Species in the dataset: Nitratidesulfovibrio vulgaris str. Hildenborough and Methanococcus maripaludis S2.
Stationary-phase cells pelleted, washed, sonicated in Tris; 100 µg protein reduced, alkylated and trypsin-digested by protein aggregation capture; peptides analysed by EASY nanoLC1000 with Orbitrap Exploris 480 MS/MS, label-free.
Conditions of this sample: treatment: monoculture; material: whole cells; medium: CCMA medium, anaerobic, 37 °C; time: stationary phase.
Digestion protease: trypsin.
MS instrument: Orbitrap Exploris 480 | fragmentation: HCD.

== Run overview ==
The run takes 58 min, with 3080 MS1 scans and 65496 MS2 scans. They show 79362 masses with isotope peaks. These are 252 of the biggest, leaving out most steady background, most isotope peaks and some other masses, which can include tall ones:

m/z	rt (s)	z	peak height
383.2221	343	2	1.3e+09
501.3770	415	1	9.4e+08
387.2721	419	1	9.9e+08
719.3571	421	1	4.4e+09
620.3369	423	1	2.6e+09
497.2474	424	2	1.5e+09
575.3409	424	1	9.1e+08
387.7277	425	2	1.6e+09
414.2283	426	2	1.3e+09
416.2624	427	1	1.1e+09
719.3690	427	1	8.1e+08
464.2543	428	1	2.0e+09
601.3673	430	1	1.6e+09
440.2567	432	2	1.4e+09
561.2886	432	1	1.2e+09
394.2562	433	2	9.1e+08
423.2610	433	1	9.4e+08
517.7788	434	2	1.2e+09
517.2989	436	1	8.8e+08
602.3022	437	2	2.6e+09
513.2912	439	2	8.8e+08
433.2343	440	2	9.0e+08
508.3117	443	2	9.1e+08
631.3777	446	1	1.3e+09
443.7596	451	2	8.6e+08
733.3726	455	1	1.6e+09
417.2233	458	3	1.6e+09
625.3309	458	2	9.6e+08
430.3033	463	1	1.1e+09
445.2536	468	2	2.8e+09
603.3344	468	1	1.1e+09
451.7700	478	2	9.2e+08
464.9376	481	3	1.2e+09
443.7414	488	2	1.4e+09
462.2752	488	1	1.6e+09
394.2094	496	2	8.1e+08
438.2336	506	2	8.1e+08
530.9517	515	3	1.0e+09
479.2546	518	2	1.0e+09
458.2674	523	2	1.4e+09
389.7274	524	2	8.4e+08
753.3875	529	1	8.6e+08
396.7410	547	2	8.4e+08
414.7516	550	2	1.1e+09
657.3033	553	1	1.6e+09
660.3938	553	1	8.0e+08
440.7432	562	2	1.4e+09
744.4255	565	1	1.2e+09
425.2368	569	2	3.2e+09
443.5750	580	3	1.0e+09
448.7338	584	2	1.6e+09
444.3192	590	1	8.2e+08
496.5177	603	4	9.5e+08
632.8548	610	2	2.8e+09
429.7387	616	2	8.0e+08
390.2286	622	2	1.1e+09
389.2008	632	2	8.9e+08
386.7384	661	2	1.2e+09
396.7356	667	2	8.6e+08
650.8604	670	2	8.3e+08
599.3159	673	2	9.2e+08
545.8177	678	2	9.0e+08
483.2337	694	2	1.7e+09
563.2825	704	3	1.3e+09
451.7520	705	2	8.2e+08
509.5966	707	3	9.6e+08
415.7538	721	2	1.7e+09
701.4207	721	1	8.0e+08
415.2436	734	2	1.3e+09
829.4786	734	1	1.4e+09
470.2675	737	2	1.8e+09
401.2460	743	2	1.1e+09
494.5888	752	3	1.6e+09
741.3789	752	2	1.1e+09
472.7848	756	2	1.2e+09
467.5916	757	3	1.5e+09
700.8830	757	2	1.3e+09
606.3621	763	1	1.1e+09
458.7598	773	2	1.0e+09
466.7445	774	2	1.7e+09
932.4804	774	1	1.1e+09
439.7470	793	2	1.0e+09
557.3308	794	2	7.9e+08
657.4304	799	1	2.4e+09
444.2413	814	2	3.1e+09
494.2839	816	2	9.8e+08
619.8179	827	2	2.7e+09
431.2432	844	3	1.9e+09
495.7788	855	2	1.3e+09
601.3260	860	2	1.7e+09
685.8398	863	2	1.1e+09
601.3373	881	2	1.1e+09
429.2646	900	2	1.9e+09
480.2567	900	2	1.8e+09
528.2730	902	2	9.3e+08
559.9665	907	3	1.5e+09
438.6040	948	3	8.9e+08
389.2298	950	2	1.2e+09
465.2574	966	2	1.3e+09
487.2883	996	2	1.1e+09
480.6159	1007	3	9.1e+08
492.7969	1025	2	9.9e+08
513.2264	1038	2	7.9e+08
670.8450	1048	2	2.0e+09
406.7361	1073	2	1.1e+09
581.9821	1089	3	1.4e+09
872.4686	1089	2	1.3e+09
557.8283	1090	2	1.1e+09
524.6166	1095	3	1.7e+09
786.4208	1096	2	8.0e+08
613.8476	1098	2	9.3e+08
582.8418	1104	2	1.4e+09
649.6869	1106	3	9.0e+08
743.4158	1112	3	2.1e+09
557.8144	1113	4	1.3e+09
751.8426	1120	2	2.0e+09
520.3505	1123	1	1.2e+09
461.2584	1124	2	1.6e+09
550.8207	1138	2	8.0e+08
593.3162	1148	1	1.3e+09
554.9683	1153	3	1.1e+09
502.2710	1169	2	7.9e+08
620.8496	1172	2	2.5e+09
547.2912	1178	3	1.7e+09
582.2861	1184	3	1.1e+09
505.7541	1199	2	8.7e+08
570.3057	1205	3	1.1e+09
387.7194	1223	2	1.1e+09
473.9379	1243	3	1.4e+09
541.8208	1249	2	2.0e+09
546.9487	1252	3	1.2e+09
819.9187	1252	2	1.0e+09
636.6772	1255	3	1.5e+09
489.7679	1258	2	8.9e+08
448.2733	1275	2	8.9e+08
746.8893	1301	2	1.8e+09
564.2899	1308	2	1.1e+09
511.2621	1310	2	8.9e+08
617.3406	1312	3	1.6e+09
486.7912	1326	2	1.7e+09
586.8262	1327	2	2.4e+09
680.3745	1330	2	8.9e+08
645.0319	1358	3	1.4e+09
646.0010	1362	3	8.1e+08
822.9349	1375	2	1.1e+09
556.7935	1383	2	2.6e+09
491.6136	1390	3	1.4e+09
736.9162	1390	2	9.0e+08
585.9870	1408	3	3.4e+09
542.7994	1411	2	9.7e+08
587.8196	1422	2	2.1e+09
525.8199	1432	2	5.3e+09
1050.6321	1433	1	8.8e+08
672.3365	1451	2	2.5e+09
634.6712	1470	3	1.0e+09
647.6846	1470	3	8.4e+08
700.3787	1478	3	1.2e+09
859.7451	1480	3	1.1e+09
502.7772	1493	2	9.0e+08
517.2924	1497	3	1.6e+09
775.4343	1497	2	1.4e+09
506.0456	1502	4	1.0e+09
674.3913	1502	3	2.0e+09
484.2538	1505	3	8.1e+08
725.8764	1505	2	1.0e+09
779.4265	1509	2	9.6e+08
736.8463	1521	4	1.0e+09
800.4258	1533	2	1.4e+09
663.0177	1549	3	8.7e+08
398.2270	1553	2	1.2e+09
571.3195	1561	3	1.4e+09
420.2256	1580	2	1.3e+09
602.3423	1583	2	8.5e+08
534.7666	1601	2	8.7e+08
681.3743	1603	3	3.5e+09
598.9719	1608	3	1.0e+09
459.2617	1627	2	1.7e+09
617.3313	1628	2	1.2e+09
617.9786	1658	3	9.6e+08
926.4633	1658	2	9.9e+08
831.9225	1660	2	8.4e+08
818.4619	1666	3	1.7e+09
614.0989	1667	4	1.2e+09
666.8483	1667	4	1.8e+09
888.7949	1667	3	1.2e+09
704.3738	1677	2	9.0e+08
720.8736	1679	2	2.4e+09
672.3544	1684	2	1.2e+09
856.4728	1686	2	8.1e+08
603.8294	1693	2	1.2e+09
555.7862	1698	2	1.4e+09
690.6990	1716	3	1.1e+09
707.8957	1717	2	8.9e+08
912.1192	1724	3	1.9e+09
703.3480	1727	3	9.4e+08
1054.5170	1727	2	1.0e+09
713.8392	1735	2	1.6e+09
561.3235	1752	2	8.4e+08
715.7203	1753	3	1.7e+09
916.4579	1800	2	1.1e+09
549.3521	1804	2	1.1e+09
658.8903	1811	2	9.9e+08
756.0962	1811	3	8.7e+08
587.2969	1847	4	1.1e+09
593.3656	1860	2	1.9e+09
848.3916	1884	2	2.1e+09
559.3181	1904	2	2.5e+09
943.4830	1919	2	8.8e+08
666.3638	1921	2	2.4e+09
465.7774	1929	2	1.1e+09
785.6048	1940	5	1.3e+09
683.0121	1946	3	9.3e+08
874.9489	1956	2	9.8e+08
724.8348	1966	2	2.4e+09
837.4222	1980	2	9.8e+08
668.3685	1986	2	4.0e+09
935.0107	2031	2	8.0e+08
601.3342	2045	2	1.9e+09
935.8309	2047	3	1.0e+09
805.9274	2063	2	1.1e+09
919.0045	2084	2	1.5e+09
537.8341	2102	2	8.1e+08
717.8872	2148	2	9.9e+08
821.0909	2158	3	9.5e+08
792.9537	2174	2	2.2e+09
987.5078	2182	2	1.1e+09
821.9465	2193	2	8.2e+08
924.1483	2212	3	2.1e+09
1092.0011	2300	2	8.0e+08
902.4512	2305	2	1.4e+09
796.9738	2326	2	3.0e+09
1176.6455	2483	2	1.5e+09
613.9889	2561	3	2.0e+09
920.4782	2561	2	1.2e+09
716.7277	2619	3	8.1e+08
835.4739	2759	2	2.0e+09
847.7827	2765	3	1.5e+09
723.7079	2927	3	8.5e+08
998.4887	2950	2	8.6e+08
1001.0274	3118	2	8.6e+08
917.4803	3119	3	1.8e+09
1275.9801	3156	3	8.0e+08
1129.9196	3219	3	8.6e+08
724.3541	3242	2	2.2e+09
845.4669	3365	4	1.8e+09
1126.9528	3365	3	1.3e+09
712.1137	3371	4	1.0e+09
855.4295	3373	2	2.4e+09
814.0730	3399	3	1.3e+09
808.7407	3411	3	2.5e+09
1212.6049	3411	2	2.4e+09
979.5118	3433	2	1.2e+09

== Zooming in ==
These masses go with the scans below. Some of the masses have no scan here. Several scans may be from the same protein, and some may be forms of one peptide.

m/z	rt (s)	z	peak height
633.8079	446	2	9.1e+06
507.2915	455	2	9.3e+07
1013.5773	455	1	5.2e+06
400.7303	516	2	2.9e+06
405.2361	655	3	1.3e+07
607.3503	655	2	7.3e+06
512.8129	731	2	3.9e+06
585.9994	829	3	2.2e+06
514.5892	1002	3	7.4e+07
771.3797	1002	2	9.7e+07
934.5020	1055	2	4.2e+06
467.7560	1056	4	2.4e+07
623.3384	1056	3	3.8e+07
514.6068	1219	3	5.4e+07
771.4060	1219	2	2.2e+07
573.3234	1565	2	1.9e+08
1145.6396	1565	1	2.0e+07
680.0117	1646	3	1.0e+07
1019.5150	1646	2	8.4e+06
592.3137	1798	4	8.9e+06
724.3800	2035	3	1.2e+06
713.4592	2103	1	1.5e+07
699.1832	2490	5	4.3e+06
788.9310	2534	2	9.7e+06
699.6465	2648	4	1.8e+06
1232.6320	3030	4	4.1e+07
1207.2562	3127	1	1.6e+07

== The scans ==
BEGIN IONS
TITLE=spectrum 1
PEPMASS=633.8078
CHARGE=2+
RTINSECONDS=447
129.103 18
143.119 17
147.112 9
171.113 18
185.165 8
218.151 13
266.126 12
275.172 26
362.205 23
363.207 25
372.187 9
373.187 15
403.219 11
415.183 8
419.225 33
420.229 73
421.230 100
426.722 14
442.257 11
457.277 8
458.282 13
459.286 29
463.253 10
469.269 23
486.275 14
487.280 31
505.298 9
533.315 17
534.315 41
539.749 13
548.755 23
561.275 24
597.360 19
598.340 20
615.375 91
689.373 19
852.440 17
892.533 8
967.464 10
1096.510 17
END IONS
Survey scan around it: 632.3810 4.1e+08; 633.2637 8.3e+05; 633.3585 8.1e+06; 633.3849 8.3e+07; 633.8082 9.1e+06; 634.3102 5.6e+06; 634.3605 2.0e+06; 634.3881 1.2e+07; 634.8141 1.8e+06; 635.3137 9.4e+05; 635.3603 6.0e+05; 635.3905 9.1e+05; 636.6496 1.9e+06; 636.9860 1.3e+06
Annotation: a2 = 143.12 | b2 = 171.11 | b4 = 415.18 | y7²⁺ = 426.72 | y9-H2O²⁺ = 539.75 | y9²⁺ = 548.76 | y5 = 561.28 | y6 = 689.37 | y7 = 852.44 | y8 = 967.46 | y9 = 1096.51
Candidates, best first:
- AVEDYKSGNQR (99%)
Protein: Aspartyl/glutamyl-tRNA(Asn/Gln) amidotransferase subunit B (gatB, P61350)

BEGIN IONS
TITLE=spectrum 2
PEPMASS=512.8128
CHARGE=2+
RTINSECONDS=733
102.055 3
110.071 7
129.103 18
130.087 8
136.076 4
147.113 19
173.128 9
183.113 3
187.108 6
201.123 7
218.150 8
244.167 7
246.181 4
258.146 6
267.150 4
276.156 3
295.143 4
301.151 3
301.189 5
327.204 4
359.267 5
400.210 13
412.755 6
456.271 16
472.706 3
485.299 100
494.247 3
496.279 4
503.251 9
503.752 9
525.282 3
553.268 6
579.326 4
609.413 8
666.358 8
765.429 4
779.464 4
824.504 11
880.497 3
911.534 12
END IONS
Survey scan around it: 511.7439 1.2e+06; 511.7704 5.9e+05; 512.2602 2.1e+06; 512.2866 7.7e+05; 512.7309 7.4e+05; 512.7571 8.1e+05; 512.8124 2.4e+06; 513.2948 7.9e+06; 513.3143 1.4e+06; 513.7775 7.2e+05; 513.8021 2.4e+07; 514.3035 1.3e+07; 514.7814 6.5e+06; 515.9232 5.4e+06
Annotation: immonium H = 110.07 | y1-H2O = 129.10 | y1-NH3 = 130.09 | y1 = 147.11 | a2 = 173.13 | b2-H2O = 183.11 | b2 = 201.12 | y2 = 246.18 | y3 = 359.27 | y7²⁺ = 412.76 | y8²⁺ = 456.27 | a5 = 525.28 | b5 = 553.27 | y5 = 609.41 | b6 = 666.36 | y7 = 824.50 | y8 = 911.53
Candidates, best first:
- LSSQHILVK (99%)
Protein: Phospholipase D/Transphosphatidylase (MMP1102, Q6LY89)

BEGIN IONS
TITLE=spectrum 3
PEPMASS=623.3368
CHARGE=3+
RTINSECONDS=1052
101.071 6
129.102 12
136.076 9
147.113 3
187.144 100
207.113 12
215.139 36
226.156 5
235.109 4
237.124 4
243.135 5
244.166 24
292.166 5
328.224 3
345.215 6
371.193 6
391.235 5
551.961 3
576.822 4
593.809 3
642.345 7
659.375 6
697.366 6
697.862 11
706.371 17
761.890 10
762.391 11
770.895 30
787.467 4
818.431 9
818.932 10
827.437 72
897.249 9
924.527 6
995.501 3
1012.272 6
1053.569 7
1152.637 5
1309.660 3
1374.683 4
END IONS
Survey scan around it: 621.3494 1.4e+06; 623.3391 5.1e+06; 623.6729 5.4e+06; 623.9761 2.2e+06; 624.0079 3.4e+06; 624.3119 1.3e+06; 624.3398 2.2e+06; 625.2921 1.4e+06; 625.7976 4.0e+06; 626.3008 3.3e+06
Annotation: immonium Q = 101.07 | y1-H2O = 129.10 | y1 = 147.11 | a2 = 187.14 | b2 = 215.14 | y2-H2O = 226.16 | int(IE) = 243.14 | y2 = 244.17 | b3 = 328.22 | y3 = 345.22 | int(IEQ) = 371.19 | y14³⁺ = 551.96 | y10²⁺ = 576.82 | y11²⁺ = 642.35 | y6 = 659.38 | y12-H2O²⁺ = 697.37 | y12-NH3²⁺ = 697.86 | y12²⁺ = 706.37 | y13-H2O²⁺ = 761.89 | b13²⁺ = 762.39 | y13²⁺ = 770.90 | y7 = 787.47 | y14-H2O²⁺ = 818.43 | y14-NH3²⁺ = 818.93 | y14²⁺ = 827.44 | y8 = 924.53 | y9 = 1053.57 | y10 = 1152.64
Candidates, best first:
- TIIEQMVEHKGEKTPK (99%)
Protein: Aspartyl/glutamyl-tRNA(Asn/Gln) amidotransferase subunit B (gatB, P61350)

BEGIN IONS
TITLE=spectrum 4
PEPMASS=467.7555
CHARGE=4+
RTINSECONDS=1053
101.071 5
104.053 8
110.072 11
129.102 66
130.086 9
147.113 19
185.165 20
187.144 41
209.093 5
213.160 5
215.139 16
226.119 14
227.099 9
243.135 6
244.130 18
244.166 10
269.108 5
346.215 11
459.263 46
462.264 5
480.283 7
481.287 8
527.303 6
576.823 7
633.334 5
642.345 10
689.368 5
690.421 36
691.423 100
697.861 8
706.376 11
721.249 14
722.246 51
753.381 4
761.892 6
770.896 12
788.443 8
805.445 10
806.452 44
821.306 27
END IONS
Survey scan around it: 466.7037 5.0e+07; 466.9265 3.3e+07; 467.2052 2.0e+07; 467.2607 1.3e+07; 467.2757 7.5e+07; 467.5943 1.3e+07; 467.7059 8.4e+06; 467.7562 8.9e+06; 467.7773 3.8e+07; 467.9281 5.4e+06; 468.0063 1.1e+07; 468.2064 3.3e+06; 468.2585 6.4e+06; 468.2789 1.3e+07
Same neutral mass as scan 3, in a different charge state and at about the same time. The peaks in common include scan 3's b2, y1, y2, y10²⁺, y11²⁺, y12²⁺ and y13²⁺.
Annotation: immonium Q = 101.07 | immonium M = 104.05 | immonium H = 110.07 | y1-H2O = 129.10 | y1-NH3 = 130.09 | y1 = 147.11 | a2 = 187.14 | b2 = 215.14 | y2 = 244.17 | y10²⁺ = 576.82 | y11-H2O²⁺ = 633.33 | y11²⁺ = 642.35 | y12-NH3²⁺ = 697.86 | y12²⁺ = 706.38 | y13-H2O²⁺ = 761.89 | y13²⁺ = 770.90
Candidates, best first:
- TIIEQMVEHKGEKTPK (90%)
Protein: Aspartyl/glutamyl-tRNA(Asn/Gln) amidotransferase subunit B (gatB, P61350)

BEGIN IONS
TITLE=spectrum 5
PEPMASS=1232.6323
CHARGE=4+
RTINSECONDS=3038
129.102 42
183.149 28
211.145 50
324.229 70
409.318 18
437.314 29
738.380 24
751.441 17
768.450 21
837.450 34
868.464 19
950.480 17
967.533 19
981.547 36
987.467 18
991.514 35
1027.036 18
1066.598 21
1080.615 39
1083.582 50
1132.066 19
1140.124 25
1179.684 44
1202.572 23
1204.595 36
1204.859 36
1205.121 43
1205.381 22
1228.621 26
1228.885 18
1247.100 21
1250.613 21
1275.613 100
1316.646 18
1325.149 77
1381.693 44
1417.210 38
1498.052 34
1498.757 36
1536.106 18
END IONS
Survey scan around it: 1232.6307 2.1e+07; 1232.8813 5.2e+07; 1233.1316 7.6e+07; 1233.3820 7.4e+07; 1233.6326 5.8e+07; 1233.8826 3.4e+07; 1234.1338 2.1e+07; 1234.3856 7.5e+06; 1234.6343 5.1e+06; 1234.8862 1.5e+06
Annotation: none
Candidates, best first: unassigned

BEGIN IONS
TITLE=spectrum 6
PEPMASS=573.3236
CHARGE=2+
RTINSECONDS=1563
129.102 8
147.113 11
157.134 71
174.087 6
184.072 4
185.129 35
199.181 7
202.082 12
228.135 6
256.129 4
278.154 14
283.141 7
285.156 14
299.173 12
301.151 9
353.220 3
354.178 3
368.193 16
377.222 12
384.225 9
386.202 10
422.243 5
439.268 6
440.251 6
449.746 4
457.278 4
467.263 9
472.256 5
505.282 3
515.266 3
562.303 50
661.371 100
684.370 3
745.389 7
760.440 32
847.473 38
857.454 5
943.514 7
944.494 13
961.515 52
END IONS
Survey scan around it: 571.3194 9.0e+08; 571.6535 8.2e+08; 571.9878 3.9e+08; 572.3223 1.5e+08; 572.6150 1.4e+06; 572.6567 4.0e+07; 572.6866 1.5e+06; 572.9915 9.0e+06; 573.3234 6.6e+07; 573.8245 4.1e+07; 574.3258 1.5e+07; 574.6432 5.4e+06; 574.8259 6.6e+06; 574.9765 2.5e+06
Annotation: y1-H2O = 129.10 | y1 = 147.11 | a2 = 157.13 | int(NS-CO) = 174.09 | int(NS-H2O) = 184.07 | b2 = 185.13 | int(NS) = 202.08 | int(LN) = 228.14 | y2 = 278.15 | int(NSV-H2O) = 283.14 | int(VGQ) = 285.16 | b3 = 299.17 | int(NSV) = 301.15 | b4-H2O = 368.19 | y3 = 377.22 | int(VVGQ) = 384.23 | b4 = 386.20 | b5-H2O = 467.26 | y9-H2O²⁺ = 472.26 | y4 = 505.28 | y5 = 562.30 | y6 = 661.37 | y7 = 760.44 | y8 = 847.47 | y9-NH3 = 944.49 | y9 = 961.52
Candidates, best first:
- ALNSVVGQVMK (99%)
Protein: Aspartyl/glutamyl-tRNA(Asn/Gln) amidotransferase subunit B (gatB, P61350)

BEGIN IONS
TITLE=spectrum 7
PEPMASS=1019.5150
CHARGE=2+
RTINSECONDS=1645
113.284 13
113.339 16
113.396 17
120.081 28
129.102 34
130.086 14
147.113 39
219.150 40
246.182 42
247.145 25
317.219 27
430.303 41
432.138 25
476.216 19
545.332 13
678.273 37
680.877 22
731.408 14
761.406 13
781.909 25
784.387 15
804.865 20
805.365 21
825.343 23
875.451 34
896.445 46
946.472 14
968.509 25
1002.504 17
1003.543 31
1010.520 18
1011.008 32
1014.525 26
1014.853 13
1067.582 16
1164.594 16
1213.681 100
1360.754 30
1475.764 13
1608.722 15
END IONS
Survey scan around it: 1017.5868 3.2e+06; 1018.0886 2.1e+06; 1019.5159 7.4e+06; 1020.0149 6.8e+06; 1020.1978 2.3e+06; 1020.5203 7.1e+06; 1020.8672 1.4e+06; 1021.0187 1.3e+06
Annotation: immonium F = 120.08 | y1-H2O = 129.10 | y1-NH3 = 130.09 | y1 = 147.11 | a2 = 219.15 | y2 = 246.18 | b2 = 247.15 | y3 = 317.22 | y4 = 430.30 | int(NDSD) = 432.14 | b4 = 476.22 | y5 = 545.33 | b6 = 678.27 | y12²⁺ = 680.88 | y7 = 761.41 | y14²⁺ = 781.91 | b14²⁺ = 804.87 | b14²⁺ 13C = 805.37 | b7 = 825.34 | y8 = 875.45 | y16²⁺ = 896.45 | y9 = 1003.54 | parent-NH3²⁺ = 1011.01 | y11 = 1213.68 | y12 = 1360.75 | b14 = 1608.72
Candidates, best first:
- FVNDSDFPIKNSEDLAVK (99%)
Protein: MTH865-like family protein (MMP1158, Q6LY35)

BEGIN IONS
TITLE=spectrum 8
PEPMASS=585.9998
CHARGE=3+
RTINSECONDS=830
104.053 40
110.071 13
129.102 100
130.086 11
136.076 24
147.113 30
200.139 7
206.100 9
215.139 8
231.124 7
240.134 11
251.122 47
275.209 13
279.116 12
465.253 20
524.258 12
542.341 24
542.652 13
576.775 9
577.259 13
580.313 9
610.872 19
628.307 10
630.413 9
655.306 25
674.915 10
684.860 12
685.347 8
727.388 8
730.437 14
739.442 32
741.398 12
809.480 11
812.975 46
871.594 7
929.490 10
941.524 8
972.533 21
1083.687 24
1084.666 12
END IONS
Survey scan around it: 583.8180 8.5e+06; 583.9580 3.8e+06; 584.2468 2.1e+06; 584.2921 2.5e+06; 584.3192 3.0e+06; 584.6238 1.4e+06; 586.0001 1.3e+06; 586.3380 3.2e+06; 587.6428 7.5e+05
Annotation: immonium M = 104.05 | immonium H = 110.07 | y1-H2O = 129.10 | y1-NH3 = 130.09 | y1 = 147.11 | a2 = 251.12 | y2 = 275.21 | b2 = 279.12 | y9²⁺ = 542.34 | parent-NH3³⁺ = 580.31 | y10²⁺ = 610.87 | b10²⁺ = 628.31 | y5 = 630.41 | b5-H2O = 655.31 | y11²⁺ = 674.92 | b11²⁺ = 684.86 | y12-H2O²⁺ = 730.44 | y12²⁺ = 739.44 | b12²⁺ = 741.40 | y13²⁺ = 812.98 | y7 = 871.59 | y9 = 1083.69
Candidates, best first:
- MFEKHPDKIELIKK (99%)
Protein: Uncharacterized protein (MMP0753, Q6LZ76)

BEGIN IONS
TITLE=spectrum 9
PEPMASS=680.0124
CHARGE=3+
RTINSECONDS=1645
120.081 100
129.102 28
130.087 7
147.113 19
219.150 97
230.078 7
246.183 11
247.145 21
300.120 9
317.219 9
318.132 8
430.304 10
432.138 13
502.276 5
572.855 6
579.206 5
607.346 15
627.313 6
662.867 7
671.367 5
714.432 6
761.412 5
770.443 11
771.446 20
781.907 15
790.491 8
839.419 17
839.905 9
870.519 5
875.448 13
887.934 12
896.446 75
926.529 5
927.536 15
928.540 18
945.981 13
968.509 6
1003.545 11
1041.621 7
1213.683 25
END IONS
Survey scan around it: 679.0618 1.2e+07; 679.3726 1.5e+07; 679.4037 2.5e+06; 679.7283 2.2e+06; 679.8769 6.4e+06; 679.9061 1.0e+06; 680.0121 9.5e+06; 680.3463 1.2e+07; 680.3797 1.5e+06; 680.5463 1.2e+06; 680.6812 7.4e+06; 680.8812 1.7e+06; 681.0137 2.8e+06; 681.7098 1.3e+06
Same neutral mass as scan 7, at another charge and at about the same time. The peaks in common include scan 7's y3, y4, y7, y8, y9, y11, y14²⁺ and y16²⁺.
Annotation: immonium F = 120.08 | y1-H2O = 129.10 | y1-NH3 = 130.09 | y1 = 147.11 | a2 = 219.15 | int(ND) = 230.08 | y2 = 246.18 | b2 = 247.15 | y3 = 317.22 | y4 = 430.30 | int(NDSD) = 432.14 | y9²⁺ = 502.28 | y11²⁺ = 607.35 | y7 = 761.41 | y14²⁺ = 781.91 | y15²⁺ = 839.42 | y8 = 875.45 | y16²⁺ = 896.45 | y17²⁺ = 945.98 | y9 = 1003.55 | y11 = 1213.68
Candidates, best first:
- FVNDSDFPIKNSEDLAVK (99%)
Protein: MTH865-like family protein (MMP1158, Q6LY35)

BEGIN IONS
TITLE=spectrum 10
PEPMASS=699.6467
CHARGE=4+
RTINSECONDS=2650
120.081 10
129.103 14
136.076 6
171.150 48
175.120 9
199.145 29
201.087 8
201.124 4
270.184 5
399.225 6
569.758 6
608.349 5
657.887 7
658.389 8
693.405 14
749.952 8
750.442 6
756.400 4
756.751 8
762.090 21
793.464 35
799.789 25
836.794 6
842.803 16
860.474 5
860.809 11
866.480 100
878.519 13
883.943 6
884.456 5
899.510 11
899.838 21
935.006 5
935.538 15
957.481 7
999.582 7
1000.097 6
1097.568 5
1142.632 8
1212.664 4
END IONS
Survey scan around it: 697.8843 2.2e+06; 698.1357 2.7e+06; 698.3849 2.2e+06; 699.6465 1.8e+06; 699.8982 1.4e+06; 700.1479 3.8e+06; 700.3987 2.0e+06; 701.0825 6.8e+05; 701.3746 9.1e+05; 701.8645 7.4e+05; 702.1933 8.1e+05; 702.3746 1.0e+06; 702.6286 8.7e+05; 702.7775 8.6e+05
Annotation: a2 = 171.15 | y1 = 175.12 | b2 = 199.15 | int(AE) = 201.09 | int(IS) = 201.12 | b3 = 270.18 | b4 = 399.23 | y9²⁺ = 608.35 | y10²⁺ = 657.89 | y10²⁺ 13C = 658.39 | y11²⁺ = 693.41 | y12²⁺ = 749.95 | y20³⁺ = 762.09 | y13²⁺ = 793.46 | y21³⁺ = 799.79 | y22³⁺ = 842.80 | y23³⁺ = 866.48 | y15²⁺ = 878.52 | y24³⁺ = 899.51 | y24³⁺ 13C = 899.84 | y16²⁺ = 935.54 | y17²⁺ = 999.58 | b11 = 1097.57 | y20²⁺ = 1142.63
Candidates, best first:
- VVAELGNDKNGISLAVTWIRNELKR (99%)
Protein: Aspartyl/glutamyl-tRNA(Asn/Gln) amidotransferase subunit B (gatB, P61350)

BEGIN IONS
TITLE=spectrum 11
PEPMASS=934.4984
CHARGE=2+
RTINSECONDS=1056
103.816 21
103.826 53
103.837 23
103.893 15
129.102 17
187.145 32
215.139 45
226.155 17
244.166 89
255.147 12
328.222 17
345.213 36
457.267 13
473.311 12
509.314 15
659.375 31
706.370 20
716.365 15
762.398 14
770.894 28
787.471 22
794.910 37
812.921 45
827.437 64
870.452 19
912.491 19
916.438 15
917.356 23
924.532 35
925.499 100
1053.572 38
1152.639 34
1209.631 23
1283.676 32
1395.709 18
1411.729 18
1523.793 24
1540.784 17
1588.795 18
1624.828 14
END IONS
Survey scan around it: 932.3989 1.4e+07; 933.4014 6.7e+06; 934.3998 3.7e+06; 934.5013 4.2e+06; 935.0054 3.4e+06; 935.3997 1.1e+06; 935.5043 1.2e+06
The same neutral mass as scan 3, in a different charge state and at about the same time. Shared peaks include that scan's y6, y7, y8, y9, y10, y12²⁺, y13²⁺ and y14²⁺.
Annotation: y1-H2O = 129.10 | a2 = 187.15 | b2 = 215.14 | y2-H2O = 226.16 | y2 = 244.17 | b3 = 328.22 | y3 = 345.21 | b4 = 457.27 | y4 = 473.31 | y6 = 659.38 | y12²⁺ = 706.37 | b6 = 716.37 | b13²⁺ = 762.40 | y13²⁺ = 770.89 | y7 = 787.47 | b14²⁺ = 812.92 | y14²⁺ = 827.44 | y8 = 924.53 | parent-H2O²⁺ = 925.50 | y9 = 1053.57 | y10 = 1152.64 | b10 = 1209.63 | y11 = 1283.68 | b12 = 1395.71 | y12 = 1411.73 | b13 = 1523.79 | y13 = 1540.78 | b14 = 1624.83
Candidates, best first:
- TIIEQMVEHKGEKTPK (90%)
Protein: Aspartyl/glutamyl-tRNA(Asn/Gln) amidotransferase subunit B (gatB, P61350)

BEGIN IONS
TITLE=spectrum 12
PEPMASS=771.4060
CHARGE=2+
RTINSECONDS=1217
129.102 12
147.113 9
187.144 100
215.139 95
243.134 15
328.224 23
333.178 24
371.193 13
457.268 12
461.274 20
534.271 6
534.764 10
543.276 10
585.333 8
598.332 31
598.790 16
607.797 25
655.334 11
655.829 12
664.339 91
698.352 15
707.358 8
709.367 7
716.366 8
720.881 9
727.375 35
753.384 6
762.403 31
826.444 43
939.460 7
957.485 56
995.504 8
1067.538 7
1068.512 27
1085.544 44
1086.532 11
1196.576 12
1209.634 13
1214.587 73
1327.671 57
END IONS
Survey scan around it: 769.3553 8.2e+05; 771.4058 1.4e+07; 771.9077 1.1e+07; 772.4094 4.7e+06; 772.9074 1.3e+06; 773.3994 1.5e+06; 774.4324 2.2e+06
Against scan 11, the neutral mass is about 326.18 Da lighter. Shared peaks include that scan's b2, b3, b4, b6 and b10. Moved by the same mass: scan 11's y7 to 461.27 (y4 here), y9 to 727.38 (y6 here), y10 to 826.44 (y7 here), y11 to 957.49 (y8 here), y12 to 1085.54 (y9 here).
Annotation: y1-H2O = 129.10 | y1 = 147.11 | a2 = 187.14 | b2 = 215.14 | int(IE) = 243.13 | b3 = 328.22 | y3 = 333.18 | int(IEQ) = 371.19 | b4 = 457.27 | y4 = 461.27 | y9-H2O²⁺ = 534.27 | y9-NH3²⁺ = 534.76 | y9²⁺ = 543.28 | y5 = 598.33 | y10-H2O²⁺ = 598.79 | y10²⁺ = 607.80 | y11-H2O²⁺ = 655.33 | y11-NH3²⁺ = 655.83 | y11²⁺ = 664.34 | b12²⁺ = 698.35 | y6-H2O = 709.37 | b6 = 716.37 | y12²⁺ = 720.88 | y6 = 727.38 | parent-H2O²⁺ = 762.40 | y7 = 826.44 | y8 = 957.49 | y9-H2O = 1067.54 | y9-NH3 = 1068.51 | y9 = 1085.54 | y10-H2O = 1196.58 | b10 = 1209.63 | y10 = 1214.59 | y11 = 1327.67
Candidates, best first:
- TIIEQMVEHKGEK (99%)
Protein: Aspartyl/glutamyl-tRNA(Asn/Gln) amidotransferase subunit B (gatB, P61350)

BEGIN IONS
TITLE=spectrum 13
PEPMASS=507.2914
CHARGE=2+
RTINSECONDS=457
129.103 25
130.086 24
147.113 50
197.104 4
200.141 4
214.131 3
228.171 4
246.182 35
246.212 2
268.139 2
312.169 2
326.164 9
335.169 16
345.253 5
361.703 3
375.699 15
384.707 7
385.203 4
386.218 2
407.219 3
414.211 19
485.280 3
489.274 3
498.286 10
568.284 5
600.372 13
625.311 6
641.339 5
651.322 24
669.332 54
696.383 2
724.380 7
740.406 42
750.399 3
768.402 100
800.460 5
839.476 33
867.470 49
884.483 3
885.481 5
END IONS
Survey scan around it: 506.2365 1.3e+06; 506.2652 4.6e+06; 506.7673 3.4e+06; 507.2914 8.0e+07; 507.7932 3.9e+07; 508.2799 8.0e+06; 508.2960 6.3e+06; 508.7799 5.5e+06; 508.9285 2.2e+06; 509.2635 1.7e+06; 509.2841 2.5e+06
Annotation: y1-H2O = 129.10 | y1-NH3 = 130.09 | y1 = 147.11 | b2-NH3 = 197.10 | b2 = 214.13 | y2-H2O = 228.17 | y2 = 246.18 | b3-NH3 = 268.14 | b7-H2O²⁺ = 326.16 | b7²⁺ = 335.17 | y3 = 345.25 | b8-H2O²⁺ = 375.70 | b8²⁺ = 384.71 | a4 = 386.22 | b4 = 414.21 | parent-H2O²⁺ = 498.29 | b6 = 568.28 | y6 = 600.37 | a7 = 641.34 | b7-H2O = 651.32 | b7 = 669.33 | a8 = 740.41 | b8-H2O = 750.40 | b8 = 768.40 | y8 = 800.46 | a9 = 839.48 | b9 = 867.47
Candidates, best first:
- GRAEPGTVVK (99%)
Protein: Aspartyl/glutamyl-tRNA(Asn/Gln) amidotransferase subunit B (gatB, P61350)

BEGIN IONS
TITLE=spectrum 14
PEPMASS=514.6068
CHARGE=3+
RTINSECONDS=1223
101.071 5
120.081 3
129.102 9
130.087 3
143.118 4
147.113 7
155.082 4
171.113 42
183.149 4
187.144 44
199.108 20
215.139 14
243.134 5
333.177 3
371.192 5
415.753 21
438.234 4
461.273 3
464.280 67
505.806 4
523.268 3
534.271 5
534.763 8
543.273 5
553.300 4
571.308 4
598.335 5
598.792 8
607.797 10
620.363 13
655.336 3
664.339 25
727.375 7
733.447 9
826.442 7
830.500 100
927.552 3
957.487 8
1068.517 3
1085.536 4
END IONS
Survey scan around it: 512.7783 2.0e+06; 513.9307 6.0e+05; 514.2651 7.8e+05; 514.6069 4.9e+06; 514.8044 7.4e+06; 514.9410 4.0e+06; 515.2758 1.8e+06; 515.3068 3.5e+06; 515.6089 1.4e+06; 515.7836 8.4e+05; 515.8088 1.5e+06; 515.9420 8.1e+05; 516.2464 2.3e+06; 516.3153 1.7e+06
Same neutral mass as scan 12, in a different charge state and at about the same time. Recurring here: that scan's y5, y6, y7, y8, y9, y9²⁺, y10²⁺ and y11²⁺.
Annotation: immonium Q = 101.07 | y1-H2O = 129.10 | y1-NH3 = 130.09 | y1 = 147.11 | a2 = 187.14 | b2 = 215.14 | y3 = 333.18 | int(IEQ) = 371.19 | y4 = 461.27 | y9-H2O²⁺ = 534.27 | y9-NH3²⁺ = 534.76 | y9²⁺ = 543.27 | y5 = 598.34 | y10-H2O²⁺ = 598.79 | y10²⁺ = 607.80 | y11-H2O²⁺ = 655.34 | y11²⁺ = 664.34 | y6 = 727.38 | y7 = 826.44 | y8 = 957.49 | y9-NH3 = 1068.52 | y9 = 1085.54
Candidates, best first:
- TIIEQMVEHKGEK (99%)
Protein: Aspartyl/glutamyl-tRNA(Asn/Gln) amidotransferase subunit B (gatB, P61350)
Looks chimeric with: TPPLSSSVLK, 2+, precursor 514.81. Ions: b2 = 199.11 | y6 = 620.36 | y7 = 733.45 | y8 = 830.50 | y9 = 927.55

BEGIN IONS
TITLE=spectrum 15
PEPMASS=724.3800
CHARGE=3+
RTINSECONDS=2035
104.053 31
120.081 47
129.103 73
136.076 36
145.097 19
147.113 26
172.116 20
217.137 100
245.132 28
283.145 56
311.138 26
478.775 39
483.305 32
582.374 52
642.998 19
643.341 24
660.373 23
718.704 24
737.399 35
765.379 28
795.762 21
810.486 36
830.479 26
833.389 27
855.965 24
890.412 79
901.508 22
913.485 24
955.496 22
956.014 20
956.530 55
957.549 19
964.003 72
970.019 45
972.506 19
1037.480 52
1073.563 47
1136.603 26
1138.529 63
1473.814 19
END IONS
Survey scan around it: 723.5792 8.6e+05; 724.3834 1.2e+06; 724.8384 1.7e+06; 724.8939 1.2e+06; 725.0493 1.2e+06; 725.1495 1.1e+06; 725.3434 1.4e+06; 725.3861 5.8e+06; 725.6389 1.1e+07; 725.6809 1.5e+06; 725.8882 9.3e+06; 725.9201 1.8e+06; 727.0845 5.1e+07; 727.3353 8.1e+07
Annotation: immonium M = 104.05 | immonium F = 120.08 | y1-H2O = 129.10 | y1 = 147.11 | a2 = 217.14 | b2 = 245.13 | parent-NH3³⁺ = 718.70 | y13²⁺ = 737.40 | y6 = 765.38 | y16²⁺ = 913.49 | y17-NH3²⁺ = 955.50 | y17²⁺ = 964.00 | y13 = 1473.81
Candidates, best first:
- MITTNHPLGEALKDIENFK (90%)
Protein: MTH865-like family protein (MMP1158, Q6LY35)
Looks chimeric with: FYTFGGWEQSAR, 2+, precursor 724.84. Ions: b2 = 311.14 | y7 = 833.39 | y8 = 890.41 | y9 = 1037.48 | y10 = 1138.53

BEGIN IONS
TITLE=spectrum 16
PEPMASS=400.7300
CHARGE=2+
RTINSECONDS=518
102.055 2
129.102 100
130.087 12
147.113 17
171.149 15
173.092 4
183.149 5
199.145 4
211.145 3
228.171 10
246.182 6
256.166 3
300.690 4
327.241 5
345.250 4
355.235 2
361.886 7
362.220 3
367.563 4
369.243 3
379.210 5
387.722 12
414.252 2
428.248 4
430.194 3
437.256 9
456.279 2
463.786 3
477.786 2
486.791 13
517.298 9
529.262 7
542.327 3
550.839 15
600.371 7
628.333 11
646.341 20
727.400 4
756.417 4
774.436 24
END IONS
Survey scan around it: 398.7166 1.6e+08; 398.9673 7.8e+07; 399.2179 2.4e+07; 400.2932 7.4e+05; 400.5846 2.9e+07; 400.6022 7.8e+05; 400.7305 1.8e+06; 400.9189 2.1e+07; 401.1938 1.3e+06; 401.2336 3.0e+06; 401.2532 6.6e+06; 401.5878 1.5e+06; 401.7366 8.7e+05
Against scan 13, this peptide measures about 213.12 Da lighter. Shared peaks include scan 13's y1, y2, y3 and y6.
Annotation: immonium E = 102.06 | y1-H2O = 129.10 | y1-NH3 = 130.09 | y1 = 147.11 | a2 = 173.09 | y2 = 246.18 | y6²⁺ = 300.69 | y3 = 345.25 | y6 = 600.37
Candidates, best first:
- AEPGTVVK (85%)
Protein: Aspartyl/glutamyl-tRNA(Asn/Gln) amidotransferase subunit B (gatB, P61350)
Looks chimeric with: VKVVKEGDVVK, 3+, precursor 400.58. Ions: b2 = 228.17 | b3 = 327.24 | y5 = 517.30 | y6 = 646.34 | y7 = 774.44

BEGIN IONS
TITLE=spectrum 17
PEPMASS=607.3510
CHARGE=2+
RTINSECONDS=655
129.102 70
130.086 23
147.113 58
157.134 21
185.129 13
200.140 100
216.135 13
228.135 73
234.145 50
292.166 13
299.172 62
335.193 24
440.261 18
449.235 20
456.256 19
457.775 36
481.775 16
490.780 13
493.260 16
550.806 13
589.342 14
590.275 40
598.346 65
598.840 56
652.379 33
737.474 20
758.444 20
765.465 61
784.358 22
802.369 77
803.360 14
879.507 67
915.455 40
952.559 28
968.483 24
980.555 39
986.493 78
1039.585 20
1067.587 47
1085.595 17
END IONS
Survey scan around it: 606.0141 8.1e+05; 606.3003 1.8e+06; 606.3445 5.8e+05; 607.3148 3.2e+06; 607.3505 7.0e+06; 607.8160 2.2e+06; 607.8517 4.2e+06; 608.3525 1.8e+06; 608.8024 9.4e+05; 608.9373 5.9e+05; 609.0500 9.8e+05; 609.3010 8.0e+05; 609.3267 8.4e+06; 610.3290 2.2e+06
Annotation: y1-H2O = 129.10 | y1-NH3 = 130.09 | y1 = 147.11 | a2 = 157.13 | b2 = 185.13 | int(IN-CO) = 200.14 | y2-H2O = 216.14 | int(IN) = 228.14 | y2 = 234.15 | y3 = 335.19 | b8²⁺ = 440.26 | y4 = 449.24 | b4 = 456.26 | y8²⁺ = 457.78 | b9-H2O²⁺ = 481.78 | b9²⁺ = 490.78 | y10²⁺ = 550.81 | parent-H2O²⁺ = 598.35 | parent-NH3²⁺ = 598.84 | b6 = 652.38 | y7 = 758.44 | b7 = 765.47 | b8 = 879.51 | a9 = 952.56 | b9 = 980.56 | a10 = 1039.59 | b10 = 1067.59
Candidates, best first:
- IADRPVINTSK (99%)
Protein: Uncharacterized protein (MMP0753, Q6LZ76)

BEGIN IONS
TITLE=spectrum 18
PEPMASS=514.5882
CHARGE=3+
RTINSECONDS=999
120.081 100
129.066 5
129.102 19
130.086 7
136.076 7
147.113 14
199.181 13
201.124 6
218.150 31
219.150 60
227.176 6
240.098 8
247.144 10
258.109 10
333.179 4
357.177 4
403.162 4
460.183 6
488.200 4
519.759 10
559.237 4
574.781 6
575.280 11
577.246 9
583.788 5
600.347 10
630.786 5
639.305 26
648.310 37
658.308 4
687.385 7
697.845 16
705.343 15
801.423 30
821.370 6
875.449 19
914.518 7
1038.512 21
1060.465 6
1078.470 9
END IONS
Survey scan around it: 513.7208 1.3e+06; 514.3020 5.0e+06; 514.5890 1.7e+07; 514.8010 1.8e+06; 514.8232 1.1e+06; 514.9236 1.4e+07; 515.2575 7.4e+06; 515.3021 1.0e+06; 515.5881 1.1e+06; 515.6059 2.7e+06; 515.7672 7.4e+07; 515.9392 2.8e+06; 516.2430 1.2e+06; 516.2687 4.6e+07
Annotation: immonium F = 120.08 | y1-H2O = 129.10 | y1-NH3 = 130.09 | immonium Y = 136.08 | y1 = 147.11 | y2-NH3 = 201.12 | y2 = 218.15 | a2 = 219.15 | int(EQ-H2O) = 240.10 | b2 = 247.14 | int(EQ) = 258.11 | y3 = 333.18 | int(VEQ) = 357.18 | int(KEDD) = 488.20 | y9²⁺ = 519.76 | y5-H2O = 559.24 | y10-H2O²⁺ = 574.78 | y10-NH3²⁺ = 575.28 | y5 = 577.25 | y10²⁺ = 583.79 | y11-H2O²⁺ = 639.31 | y11²⁺ = 648.31 | y12²⁺ = 697.85 | y6 = 705.34 | y8 = 875.45 | y9 = 1038.51
Candidates, best first:
- FVEQYGIKEDDAK (99%)
Protein: Aspartyl/glutamyl-tRNA(Asn/Gln) amidotransferase subunit B (gatB, P61350)

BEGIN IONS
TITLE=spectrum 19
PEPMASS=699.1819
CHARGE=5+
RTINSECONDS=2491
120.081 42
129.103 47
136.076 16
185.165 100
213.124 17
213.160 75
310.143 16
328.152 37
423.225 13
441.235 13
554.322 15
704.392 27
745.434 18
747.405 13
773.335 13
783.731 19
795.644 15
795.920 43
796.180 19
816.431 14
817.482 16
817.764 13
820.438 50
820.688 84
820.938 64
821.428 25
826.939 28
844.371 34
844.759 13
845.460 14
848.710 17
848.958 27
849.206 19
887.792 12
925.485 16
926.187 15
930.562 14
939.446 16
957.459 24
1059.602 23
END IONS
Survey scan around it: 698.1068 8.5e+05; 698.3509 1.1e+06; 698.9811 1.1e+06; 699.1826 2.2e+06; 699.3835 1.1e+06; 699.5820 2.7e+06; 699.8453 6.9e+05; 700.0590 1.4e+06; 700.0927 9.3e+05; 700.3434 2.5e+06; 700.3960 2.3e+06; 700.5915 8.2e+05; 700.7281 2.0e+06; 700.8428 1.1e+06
Annotation: immonium F = 120.08 | y1-H2O = 129.10 | immonium Y = 136.08 | a2 = 185.17 | b2 = 213.16 | y6 = 704.39 | y7 = 817.48 | y14²⁺ = 826.94 | y22³⁺ = 887.79 | y23³⁺ = 925.49 | y8 = 930.56 | y9 = 1059.60
Candidates, best first:
- VLVYNKIEFFETNLKPEHMVELINSIKDK with an M+1 precursor (70%)
- VLVYN(deam)KIEFFETNLKPEHMVELINSIKDK (5%)
- VLVYNKIEFFETN(deam)LKPEHMVELINSIKDK (5%)
- VLVYNKLEFFETN(deam)LKPEHMVELINSIKDK (5%)
Protein: Aspartyl/glutamyl-tRNA(Asn/Gln) amidotransferase subunit B (gatB, P61350)

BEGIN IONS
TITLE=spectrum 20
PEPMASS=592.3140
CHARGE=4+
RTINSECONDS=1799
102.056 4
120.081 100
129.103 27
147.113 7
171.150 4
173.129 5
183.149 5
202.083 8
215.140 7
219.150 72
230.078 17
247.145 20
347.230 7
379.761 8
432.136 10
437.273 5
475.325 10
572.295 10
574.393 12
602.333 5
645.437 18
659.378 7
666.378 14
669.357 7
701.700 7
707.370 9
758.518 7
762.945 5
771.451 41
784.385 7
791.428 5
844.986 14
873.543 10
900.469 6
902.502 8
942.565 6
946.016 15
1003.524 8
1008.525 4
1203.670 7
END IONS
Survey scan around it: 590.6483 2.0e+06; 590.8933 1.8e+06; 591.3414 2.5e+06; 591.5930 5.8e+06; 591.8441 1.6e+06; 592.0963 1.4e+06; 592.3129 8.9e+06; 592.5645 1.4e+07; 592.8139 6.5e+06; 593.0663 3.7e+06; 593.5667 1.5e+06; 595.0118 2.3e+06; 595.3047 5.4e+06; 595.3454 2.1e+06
Relative to scan 7, this peptide measures about 328.21 Da heavier. The peaks in common include scan 7's b2 and y1. Shifted by that mass: scan 7's y2 to 574.39 (y5 here), y3 to 645.44 (y6 here), y4 to 758.52 (y7 here), y5 to 873.54 (y8 here), y8 to 1203.67 (y11 here).
Annotation: immonium E = 102.06 | immonium F = 120.08 | y1-H2O = 129.10 | y1 = 147.11 | int(NS) = 202.08 | a2 = 219.15 | int(ND) = 230.08 | b2 = 247.15 | y3 = 347.23 | y7²⁺ = 379.76 | int(NDSD) = 432.14 | y8²⁺ = 437.27 | y4 = 475.33 | y5 = 574.39 | y11²⁺ = 602.33 | y6 = 645.44 | y12²⁺ = 666.38 | y18³⁺ = 669.36 | y19³⁺ = 707.37 | y7 = 758.52 | y14-NH3²⁺ = 762.95 | y14²⁺ = 771.45 | y15²⁺ = 844.99 | y8 = 873.54 | y16²⁺ = 902.50 | y17²⁺ = 946.02 | y18²⁺ = 1003.52 | y11 = 1203.67
Candidates, best first:
- FVNDSDFPIKNSEDLAVKLSK (99%)
Protein: MTH865-like family protein (MMP1158, Q6LY35)

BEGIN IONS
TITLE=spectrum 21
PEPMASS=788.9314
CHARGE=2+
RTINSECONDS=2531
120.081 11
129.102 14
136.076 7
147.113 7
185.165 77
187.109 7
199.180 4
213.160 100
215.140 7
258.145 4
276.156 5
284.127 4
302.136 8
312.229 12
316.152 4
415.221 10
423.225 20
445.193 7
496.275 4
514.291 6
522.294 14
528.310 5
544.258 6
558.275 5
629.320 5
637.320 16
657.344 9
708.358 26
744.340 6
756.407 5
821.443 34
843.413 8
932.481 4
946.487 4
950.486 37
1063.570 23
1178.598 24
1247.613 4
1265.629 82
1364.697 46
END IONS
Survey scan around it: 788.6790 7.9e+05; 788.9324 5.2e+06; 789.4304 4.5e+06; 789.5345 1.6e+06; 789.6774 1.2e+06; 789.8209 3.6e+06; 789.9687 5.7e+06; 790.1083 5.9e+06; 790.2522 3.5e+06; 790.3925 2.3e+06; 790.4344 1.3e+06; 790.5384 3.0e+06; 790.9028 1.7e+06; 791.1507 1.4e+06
Annotation: immonium F = 120.08 | y1-H2O = 129.10 | y1 = 147.11 | a2 = 185.17 | int(VS) = 187.11 | b2 = 213.16 | y2-H2O = 258.15 | y2 = 276.16 | int(VSD-H2O) = 284.13 | int(VSD) = 302.14 | b3 = 312.23 | int(SDL) = 316.15 | int(LVSD) = 415.22 | y3 = 423.23 | int(SDLE) = 445.19 | b5-H2O = 496.28 | b5 = 514.29 | y4 = 522.29 | y5 = 637.32 | y6 = 708.36 | y7 = 821.44 | y8-H2O = 932.48 | y8 = 950.49 | y9 = 1063.57 | y10 = 1178.60 | y11-H2O = 1247.61 | y11 = 1265.63 | y12 = 1364.70
Candidates, best first:
- VLVSDLELADVFEK (99%)
Protein: Aspartyl/glutamyl-tRNA(Asn/Gln) amidotransferase subunit B (gatB, P61350)

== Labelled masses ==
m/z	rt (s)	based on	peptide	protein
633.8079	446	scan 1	AVEDYKSGNQR	gatB
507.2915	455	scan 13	GRAEPGTVVK	gatB
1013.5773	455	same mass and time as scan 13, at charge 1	GRAEPGTVVK	gatB
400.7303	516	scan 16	AEPGTVVK	gatB
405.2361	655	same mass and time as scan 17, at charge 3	IADRPVINTSK	Uncharacterized protein (Q6LZ76)
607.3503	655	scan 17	IADRPVINTSK	Uncharacterized protein (Q6LZ76)
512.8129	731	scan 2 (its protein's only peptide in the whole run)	LSSQHILVK	Phospholipase D/Transphosphatidylase (Q6LY89) (rests on one peptide)
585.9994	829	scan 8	MFEKHPDKIELIKK	Uncharacterized protein (Q6LZ76)
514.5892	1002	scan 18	FVEQYGIKEDDAK	gatB
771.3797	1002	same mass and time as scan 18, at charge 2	FVEQYGIKEDDAK	gatB
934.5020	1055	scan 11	TIIEQMVEHKGEKTPK	gatB
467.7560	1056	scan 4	TIIEQMVEHKGEKTPK	gatB
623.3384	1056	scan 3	TIIEQMVEHKGEKTPK	gatB
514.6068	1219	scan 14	TIIEQMVEHKGEK	gatB
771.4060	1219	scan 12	TIIEQMVEHKGEK	gatB
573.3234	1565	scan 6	ALNSVVGQVMK	gatB
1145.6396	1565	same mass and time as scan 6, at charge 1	ALNSVVGQVMK	gatB
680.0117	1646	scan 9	FVNDSDFPIKNSEDLAVK	MTH865-like family protein (Q6LY35)
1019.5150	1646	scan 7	FVNDSDFPIKNSEDLAVK	MTH865-like family protein (Q6LY35)
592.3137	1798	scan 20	FVNDSDFPIKNSEDLAVKLSK	MTH865-like family protein (Q6LY35)
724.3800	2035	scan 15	MITTNHPLGEALKDIENFK	MTH865-like family protein (Q6LY35)
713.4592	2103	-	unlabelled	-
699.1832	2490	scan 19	VLVYNKIEFFETNLKPEHMVELINSIKDK with an M+1 precursor (modification uncertain)	gatB
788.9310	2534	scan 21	VLVSDLELADVFEK	gatB
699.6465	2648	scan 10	VVAELGNDKNGISLAVTWIRNELKR	gatB
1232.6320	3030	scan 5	unlabelled	-
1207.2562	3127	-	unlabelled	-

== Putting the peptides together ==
- Scans 1, 3, 4, 6, 10, 11, 12, 13, 14, 16, 18, 19 and 21: 10 peptides of Aspartyl/glutamyl-tRNA(Asn/Gln) amidotransferase subunit B (gatB, P61350). These scans cover residues 292-372, 381-396, 427-448 and 452-461 of its 469 residues.
- Scans 7, 9, 15 and 20: 3 peptides of MTH865-like family protein (MMP1158, Q6LY35). These scans cover residues 1-19 and 63-83 of its 88 residues.
- Scans 8 and 17: 2 peptides of Uncharacterized protein (MMP0753, Q6LZ76). These scans cover residues 92-102 and 413-426 of its 444 residues.